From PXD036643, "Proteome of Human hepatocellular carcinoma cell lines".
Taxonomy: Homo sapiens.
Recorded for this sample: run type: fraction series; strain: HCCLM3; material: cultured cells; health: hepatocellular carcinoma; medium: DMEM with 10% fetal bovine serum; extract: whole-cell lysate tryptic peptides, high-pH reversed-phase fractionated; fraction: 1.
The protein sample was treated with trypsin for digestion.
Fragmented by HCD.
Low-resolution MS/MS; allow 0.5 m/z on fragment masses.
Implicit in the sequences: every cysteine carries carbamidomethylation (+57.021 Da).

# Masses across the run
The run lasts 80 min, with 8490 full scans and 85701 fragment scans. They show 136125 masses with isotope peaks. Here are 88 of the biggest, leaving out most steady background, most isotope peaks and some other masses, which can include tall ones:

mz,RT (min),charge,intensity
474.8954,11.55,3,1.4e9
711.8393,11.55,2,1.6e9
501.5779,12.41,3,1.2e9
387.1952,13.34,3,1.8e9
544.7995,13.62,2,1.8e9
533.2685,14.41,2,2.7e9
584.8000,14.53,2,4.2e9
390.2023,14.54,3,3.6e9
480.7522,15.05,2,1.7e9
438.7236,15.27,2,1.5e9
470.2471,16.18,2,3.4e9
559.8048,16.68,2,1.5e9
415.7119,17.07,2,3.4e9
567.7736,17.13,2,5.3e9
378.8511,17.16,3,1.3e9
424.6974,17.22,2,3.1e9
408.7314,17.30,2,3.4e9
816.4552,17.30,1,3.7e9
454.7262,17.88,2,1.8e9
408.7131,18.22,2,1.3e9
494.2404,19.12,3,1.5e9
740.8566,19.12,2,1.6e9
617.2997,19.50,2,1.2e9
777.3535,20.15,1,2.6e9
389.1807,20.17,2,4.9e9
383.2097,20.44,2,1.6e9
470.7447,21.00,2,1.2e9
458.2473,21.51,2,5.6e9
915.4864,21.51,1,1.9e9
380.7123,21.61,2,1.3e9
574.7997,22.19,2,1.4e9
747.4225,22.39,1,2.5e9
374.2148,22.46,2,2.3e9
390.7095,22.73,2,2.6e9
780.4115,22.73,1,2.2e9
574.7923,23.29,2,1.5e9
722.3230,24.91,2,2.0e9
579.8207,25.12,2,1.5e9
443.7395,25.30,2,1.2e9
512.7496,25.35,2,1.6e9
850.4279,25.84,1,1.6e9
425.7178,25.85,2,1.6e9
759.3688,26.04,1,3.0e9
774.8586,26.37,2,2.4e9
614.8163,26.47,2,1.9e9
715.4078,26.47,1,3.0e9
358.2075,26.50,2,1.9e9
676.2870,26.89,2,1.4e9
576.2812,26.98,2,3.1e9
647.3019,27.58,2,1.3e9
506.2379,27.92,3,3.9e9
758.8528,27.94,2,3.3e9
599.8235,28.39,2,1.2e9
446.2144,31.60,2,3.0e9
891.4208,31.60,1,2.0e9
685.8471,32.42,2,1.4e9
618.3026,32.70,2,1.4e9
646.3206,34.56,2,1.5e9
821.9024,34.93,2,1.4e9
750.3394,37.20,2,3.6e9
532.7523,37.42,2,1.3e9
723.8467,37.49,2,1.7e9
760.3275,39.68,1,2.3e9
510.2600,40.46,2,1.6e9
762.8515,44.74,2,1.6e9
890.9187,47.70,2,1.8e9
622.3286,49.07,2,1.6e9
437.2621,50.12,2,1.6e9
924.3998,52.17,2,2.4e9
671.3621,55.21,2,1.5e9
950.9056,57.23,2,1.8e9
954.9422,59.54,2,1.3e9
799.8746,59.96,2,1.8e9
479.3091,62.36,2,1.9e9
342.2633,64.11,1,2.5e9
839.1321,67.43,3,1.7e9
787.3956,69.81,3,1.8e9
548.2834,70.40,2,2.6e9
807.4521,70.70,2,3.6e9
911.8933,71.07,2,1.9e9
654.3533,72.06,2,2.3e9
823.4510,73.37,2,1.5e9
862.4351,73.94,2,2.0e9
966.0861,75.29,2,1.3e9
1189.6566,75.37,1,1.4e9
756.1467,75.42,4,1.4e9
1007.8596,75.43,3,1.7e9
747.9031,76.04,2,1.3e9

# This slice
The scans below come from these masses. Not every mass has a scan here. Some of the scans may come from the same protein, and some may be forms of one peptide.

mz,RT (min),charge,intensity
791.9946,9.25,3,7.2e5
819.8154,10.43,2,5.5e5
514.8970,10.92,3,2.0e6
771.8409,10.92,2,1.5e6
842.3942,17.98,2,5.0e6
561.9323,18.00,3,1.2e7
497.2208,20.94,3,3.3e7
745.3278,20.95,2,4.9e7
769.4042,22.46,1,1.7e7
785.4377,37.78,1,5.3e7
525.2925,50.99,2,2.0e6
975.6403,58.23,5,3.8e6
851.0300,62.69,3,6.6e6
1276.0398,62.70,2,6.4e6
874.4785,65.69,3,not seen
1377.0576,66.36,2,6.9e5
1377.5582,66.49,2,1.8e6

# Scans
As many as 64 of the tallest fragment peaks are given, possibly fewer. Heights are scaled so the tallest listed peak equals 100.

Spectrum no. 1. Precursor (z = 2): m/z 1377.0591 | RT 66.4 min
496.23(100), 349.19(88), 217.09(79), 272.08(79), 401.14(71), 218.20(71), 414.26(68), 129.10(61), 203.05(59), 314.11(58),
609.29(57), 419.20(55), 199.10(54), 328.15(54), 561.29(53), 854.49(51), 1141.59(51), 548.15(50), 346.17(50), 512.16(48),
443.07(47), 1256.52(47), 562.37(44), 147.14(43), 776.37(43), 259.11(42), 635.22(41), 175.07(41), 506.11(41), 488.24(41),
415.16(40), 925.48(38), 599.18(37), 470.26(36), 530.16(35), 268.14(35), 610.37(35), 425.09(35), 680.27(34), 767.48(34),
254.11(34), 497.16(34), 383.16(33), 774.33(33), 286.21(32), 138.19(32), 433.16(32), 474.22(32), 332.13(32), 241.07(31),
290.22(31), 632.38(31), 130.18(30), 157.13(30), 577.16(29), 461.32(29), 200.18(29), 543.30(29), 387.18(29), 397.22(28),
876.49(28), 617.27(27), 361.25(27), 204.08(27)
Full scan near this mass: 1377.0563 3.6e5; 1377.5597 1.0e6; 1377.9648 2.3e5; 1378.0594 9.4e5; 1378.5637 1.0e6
Ranked matches:
1. DSSEESDSSEESDIDSEASSALFMAK 0.99
Annotation:
147.14: y1
218.20: y2
349.19: y3
496.23: y4
609.29: y5
680.27: y6
767.48: y7
854.49: y8
925.48: y9
1141.59: y11
1256.52: y12
203.05: b2
290.22: b3
419.20: b4
548.15: b5
635.22: b6
129.10: y1-H2O
272.08: b3-H2O
401.14: b4-H2O
530.16: b5-H2O
617.27: b6-H2O
175.07: a2
497.16: y4 M+1

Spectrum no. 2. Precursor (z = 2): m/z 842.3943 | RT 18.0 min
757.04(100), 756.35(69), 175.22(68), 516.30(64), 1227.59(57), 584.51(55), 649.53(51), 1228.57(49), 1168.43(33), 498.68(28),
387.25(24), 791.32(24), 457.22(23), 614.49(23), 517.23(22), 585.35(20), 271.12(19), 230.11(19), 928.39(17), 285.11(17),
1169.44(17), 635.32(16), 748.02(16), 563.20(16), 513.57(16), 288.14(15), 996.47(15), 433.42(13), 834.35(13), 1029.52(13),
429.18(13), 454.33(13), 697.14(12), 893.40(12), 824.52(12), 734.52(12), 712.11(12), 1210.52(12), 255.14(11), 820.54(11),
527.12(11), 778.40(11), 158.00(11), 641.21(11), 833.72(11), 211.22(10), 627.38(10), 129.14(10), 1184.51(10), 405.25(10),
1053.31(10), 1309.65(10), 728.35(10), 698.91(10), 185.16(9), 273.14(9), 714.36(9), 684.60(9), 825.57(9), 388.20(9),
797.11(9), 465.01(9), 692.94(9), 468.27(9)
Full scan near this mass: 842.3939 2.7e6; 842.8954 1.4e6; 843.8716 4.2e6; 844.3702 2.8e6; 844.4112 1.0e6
Ranked matches:
1. GDGARPTTHCDEVLR 0.99
Annotation:
175.22: y1
288.14: y2
387.25: y3
516.30: y4
791.32: y6
928.39: y7
1029.52: y8
1227.59: y10
614.49: y10++
230.11: b3
457.22: b5
756.35: b8
893.40: b9
1053.31: b10
1168.43: b11
649.53: b12++
698.91: b13++
271.12: y2-NH3
1210.52: y10-NH3
273.14: a4
429.18: a5
728.35: a8 or y12++
517.23: y4 M+1
1169.44: b11 M+1
1228.57: y10 M+1

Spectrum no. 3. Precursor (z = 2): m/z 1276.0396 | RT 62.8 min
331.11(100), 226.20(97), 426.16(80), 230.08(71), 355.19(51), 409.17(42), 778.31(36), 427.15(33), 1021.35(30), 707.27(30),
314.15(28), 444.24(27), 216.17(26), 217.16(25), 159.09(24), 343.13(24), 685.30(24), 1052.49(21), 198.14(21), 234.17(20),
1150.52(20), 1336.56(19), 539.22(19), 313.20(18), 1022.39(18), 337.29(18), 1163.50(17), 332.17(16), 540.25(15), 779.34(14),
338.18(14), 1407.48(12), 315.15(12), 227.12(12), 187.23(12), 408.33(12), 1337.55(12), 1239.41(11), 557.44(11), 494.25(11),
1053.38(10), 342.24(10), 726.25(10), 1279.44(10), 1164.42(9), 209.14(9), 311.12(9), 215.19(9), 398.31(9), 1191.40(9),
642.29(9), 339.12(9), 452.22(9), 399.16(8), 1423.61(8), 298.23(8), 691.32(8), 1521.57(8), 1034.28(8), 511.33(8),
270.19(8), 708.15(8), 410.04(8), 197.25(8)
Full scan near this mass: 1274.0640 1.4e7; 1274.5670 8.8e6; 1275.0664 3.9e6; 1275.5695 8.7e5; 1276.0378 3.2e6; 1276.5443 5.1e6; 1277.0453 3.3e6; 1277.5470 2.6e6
Ranked matches:
1. DNLTLWTADNAGEEGGEAPQEPQS + a sodium ion in place of a proton (+21.982 Da) (site open) 0.90
Annotation:
234.17: y2
331.11: y3
707.27: y6
778.31: y7
1021.35: y10
1150.52: y11
1279.44: y12
1336.56: y13
1407.48: y14
1521.57: y15
230.08: b2
343.13: b3
444.24: b4
216.17: y2-H2O
313.20: y3-H2O
314.15: y3-NH3
426.16: b4-H2O
539.22: b5-H2O
726.25: b6-NH3
159.09: Imm-W
708.15: y6 M+1
779.34: y7 M+1
1022.39: y10 M+1
1337.55: y13 M+1

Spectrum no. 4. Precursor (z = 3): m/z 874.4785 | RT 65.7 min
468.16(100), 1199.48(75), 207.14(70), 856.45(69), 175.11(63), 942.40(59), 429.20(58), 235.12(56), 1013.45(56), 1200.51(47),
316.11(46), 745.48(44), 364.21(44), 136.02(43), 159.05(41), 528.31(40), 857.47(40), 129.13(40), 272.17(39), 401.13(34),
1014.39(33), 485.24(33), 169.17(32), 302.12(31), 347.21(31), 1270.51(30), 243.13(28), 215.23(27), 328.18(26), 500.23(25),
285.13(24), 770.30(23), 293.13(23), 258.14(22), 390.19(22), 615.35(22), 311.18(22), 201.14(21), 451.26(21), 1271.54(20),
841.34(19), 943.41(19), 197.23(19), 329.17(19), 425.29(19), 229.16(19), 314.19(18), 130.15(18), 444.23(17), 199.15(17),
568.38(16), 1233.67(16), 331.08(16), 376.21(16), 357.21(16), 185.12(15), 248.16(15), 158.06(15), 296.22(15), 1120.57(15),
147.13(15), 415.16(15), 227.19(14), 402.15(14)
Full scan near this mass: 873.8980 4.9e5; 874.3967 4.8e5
Ranked matches: no reliable match

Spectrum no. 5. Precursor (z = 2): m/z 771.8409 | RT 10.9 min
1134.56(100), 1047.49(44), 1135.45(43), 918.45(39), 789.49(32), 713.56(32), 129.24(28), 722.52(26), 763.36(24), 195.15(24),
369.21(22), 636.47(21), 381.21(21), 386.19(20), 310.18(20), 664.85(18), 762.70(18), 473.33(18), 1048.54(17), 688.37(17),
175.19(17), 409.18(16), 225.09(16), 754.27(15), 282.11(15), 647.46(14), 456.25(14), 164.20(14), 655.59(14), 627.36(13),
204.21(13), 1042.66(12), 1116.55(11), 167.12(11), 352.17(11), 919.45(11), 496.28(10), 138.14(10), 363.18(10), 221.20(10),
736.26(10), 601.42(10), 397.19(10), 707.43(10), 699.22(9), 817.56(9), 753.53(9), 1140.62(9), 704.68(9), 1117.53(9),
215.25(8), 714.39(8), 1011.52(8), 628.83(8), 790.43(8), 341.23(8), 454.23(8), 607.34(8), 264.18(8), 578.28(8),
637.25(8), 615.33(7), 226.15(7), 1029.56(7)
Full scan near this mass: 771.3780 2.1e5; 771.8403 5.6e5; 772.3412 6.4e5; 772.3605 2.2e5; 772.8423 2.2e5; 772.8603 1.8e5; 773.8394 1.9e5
Ranked matches:
1. VN[Deamidated]GHSEETSQSPNR 0.98
Annotation:
175.19: y1
386.19: y3
473.33: y4
601.42: y5
688.37: y6
789.49: y7
918.45: y8
1047.49: y9
1134.56: y10
636.47: y11++
664.85: y12++
722.52: y13++
215.25: b2
409.18: b4
496.28: b5
754.27: b7
369.21: y3-NH3
456.25: y4-NH3
1029.56: y9-H2O
1116.55: y10-H2O
713.56: y13-H2O++
607.34: b6-H2O
736.26: b7-H2O
381.21: a4
790.43: y7 M+1
919.45: y8 M+1
1048.54: y9 M+1
1135.45: y10 M+1

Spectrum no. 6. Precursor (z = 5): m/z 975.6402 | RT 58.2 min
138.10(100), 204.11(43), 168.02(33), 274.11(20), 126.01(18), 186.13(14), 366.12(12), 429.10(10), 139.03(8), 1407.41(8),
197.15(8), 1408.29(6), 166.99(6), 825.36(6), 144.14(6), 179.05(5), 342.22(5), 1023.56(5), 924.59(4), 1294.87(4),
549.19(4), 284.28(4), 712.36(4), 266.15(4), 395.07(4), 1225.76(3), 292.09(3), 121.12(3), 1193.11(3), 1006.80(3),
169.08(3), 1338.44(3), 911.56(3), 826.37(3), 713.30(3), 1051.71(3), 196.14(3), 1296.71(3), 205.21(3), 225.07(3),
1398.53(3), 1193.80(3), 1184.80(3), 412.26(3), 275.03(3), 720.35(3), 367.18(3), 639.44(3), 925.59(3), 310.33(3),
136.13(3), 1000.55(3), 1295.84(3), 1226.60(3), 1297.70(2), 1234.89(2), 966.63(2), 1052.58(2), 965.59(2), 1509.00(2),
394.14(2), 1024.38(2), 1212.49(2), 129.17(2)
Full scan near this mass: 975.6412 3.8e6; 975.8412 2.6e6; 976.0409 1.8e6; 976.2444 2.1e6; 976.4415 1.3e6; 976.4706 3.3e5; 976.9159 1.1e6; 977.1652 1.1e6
Ranked matches: no confident match

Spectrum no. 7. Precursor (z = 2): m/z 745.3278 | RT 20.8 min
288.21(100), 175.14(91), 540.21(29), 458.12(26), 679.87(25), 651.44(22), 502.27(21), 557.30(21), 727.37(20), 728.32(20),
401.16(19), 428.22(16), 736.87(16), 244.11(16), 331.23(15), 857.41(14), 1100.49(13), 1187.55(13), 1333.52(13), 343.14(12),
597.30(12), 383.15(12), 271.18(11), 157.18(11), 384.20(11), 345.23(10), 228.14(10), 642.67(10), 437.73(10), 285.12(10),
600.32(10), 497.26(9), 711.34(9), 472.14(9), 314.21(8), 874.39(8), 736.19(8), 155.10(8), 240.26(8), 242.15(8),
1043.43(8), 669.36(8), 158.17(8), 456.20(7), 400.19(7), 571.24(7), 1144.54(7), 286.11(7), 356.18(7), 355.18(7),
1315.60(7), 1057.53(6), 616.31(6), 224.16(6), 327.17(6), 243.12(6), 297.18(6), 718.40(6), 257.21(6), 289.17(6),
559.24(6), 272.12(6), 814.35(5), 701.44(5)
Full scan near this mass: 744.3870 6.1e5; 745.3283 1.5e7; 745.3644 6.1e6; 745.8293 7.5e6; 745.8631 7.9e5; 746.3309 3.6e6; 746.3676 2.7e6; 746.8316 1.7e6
Ranked matches:
1. MGPSGGEGMEPERR 0.90
Annotation:
175.14: y1
331.23: y2
557.30: y4
874.39: y7
437.73: y7++
502.27: y8++
559.24: y10++
651.44: y12++
679.87: y13++
616.31: b7
1315.60: b13
157.18: y1-H2O
314.21: y2-NH3
540.21: y4-NH3
669.36: y5-NH3
857.41: y7-NH3
1043.43: y9-NH3
1100.49: y10-NH3
1187.55: y11-NH3
355.18: b4-H2O
345.23: a4

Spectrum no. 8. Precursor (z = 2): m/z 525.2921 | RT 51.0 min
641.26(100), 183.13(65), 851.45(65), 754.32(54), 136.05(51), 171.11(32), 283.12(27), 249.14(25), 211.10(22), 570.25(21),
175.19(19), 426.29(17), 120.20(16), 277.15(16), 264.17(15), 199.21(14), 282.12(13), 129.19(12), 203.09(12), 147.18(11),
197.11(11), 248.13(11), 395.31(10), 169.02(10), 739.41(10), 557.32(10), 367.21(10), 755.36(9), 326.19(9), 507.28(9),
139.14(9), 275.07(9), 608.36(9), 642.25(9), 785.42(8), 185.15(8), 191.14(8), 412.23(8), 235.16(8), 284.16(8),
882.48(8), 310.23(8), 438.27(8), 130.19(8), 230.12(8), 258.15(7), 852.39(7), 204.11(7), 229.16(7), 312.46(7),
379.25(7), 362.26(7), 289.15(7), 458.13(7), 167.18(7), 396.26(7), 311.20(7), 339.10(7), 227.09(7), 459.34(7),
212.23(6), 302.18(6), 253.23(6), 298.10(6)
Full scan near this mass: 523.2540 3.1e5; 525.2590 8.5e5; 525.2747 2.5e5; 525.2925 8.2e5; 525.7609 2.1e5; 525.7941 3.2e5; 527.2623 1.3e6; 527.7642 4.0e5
Ranked matches:
1. VVPLATYMR 0.99
Annotation:
175.19: y1
570.25: y4
641.26: y5
754.32: y6
851.45: y7
426.29: y7++
199.21: b2
289.15: y2-NH3
171.11: a2
136.05: Imm-Y
642.25: y5 M+1
755.36: y6 M+1
852.39: y7 M+1

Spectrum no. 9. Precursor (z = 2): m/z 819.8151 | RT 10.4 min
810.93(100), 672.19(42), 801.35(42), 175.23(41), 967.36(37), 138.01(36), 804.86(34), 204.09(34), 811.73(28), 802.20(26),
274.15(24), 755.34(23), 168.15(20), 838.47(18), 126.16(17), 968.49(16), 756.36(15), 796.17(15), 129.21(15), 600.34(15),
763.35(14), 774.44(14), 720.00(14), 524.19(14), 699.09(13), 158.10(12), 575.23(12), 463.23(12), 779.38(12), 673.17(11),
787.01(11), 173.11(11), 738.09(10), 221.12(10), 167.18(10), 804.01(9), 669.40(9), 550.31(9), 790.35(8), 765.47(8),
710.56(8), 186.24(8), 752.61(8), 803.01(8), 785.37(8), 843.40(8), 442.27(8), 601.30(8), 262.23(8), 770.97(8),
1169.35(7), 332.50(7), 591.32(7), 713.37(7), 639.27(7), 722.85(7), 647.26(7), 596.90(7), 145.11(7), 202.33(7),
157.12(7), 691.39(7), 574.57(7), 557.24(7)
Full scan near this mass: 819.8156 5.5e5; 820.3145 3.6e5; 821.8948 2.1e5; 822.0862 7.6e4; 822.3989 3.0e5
Ranked matches: no reliable match

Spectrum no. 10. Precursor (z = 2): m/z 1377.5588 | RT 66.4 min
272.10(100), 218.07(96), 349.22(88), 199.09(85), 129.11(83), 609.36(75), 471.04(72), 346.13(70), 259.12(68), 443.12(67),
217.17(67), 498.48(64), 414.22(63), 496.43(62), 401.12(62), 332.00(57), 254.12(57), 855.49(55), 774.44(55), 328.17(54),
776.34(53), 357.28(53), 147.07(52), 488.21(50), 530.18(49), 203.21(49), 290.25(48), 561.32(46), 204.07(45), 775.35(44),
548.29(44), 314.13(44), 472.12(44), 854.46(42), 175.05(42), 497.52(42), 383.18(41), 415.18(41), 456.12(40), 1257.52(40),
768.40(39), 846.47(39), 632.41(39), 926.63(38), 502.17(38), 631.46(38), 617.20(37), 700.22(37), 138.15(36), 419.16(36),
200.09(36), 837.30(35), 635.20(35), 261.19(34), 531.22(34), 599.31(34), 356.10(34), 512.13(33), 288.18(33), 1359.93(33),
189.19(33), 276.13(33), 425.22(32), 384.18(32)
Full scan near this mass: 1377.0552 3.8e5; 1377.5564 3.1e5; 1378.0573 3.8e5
Ranked matches:
1. DSSEESDSSEESDIDSEASSALFMAK as its M+1 isotope 0.90
Annotation:
147.07: y1
218.07: y2
349.22: y3
496.43: y4
609.36: y5
854.46: y8
203.21: b2
290.25: b3
419.16: b4
548.29: b5
635.20: b6
837.30: b8
129.11: y1-H2O
272.10: b3-H2O
401.12: b4-H2O
530.18: b5-H2O
617.20: b6-H2O
175.05: a2

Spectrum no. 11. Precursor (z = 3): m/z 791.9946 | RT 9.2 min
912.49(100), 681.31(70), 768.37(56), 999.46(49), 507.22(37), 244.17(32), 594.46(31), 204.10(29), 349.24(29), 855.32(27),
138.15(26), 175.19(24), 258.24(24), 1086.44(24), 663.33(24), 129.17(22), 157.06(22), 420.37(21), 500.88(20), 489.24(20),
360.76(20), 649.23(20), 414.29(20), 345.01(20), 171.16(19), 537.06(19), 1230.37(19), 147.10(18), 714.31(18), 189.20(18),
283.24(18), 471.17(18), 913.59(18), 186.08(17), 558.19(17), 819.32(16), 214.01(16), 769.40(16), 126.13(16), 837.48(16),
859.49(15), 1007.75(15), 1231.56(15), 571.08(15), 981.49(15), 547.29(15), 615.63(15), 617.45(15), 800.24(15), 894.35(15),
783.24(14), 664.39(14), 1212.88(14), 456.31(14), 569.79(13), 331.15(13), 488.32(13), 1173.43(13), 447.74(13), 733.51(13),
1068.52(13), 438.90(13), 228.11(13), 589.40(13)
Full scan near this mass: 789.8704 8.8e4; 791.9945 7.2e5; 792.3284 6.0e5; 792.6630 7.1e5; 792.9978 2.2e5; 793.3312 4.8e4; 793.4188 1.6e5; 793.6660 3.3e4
Ranked matches:
1. SSSTSSSGSSTSTGSSSGSSSSSASSR 0.99
Annotation:
349.24: y3
420.37: y4
507.22: y5
594.46: y6
912.49: y10
999.46: y11
1086.44: y12
1173.43: y13
1230.37: y14
537.06: b6
331.15: y3-H2O
489.24: y5-H2O
894.35: y10-H2O
981.49: y11-H2O
1068.52: y12-H2O
147.10: a2
157.06: b2-H2O or y1-H2O
175.19: y1 or b2
244.17: b3-H2O or y2-H2O
663.33: b8-H2O or y7-H2O
681.31: y7 or b8
768.37: y8 or b9
837.48: y9-H2O or b10-H2O
855.32: b10 or y9
913.59: y10 M+1
1231.56: y14 M+1

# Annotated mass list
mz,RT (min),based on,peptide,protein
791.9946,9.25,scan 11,SSSTSSSGSSTSTGSSSGSSSSSASSR,RNPS1
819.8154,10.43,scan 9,not assigned,-
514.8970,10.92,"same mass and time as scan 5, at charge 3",VN[Deamidated]GHSEETSQSPNR,ERBIN
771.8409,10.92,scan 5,VN[Deamidated]GHSEETSQSPNR,ERBIN
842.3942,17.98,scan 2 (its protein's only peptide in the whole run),GDGARPTTHCDEVLR,TTI2 (rests on one peptide)
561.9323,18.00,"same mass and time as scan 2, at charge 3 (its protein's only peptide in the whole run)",GDGARPTTHCDEVLR,TTI2 (rests on one peptide)
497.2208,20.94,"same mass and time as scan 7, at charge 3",MGPSGGEGMEPERR,LASP1
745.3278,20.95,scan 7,MGPSGGEGMEPERR,LASP1
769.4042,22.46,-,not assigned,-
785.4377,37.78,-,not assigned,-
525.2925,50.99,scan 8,VVPLATYMR,RPL21
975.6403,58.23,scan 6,not assigned,-
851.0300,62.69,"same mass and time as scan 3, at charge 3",DNLTLWTADNAGEEGGEAPQEPQS + a sodium ion in place of a proton (+21.982 Da) (site open),SFN
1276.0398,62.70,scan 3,"DNLTLWTADNAGEEGGEAPQEPQS plus a sodium ion in place of a proton (+21.982 Da), site not determined",SFN
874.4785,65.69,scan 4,not assigned,-
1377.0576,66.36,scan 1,DSSEESDSSEESDIDSEASSALFMAK,GTF2F1
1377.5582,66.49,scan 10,DSSEESDSSEESDIDSEASSALFMAK as its M+1 isotope,GTF2F1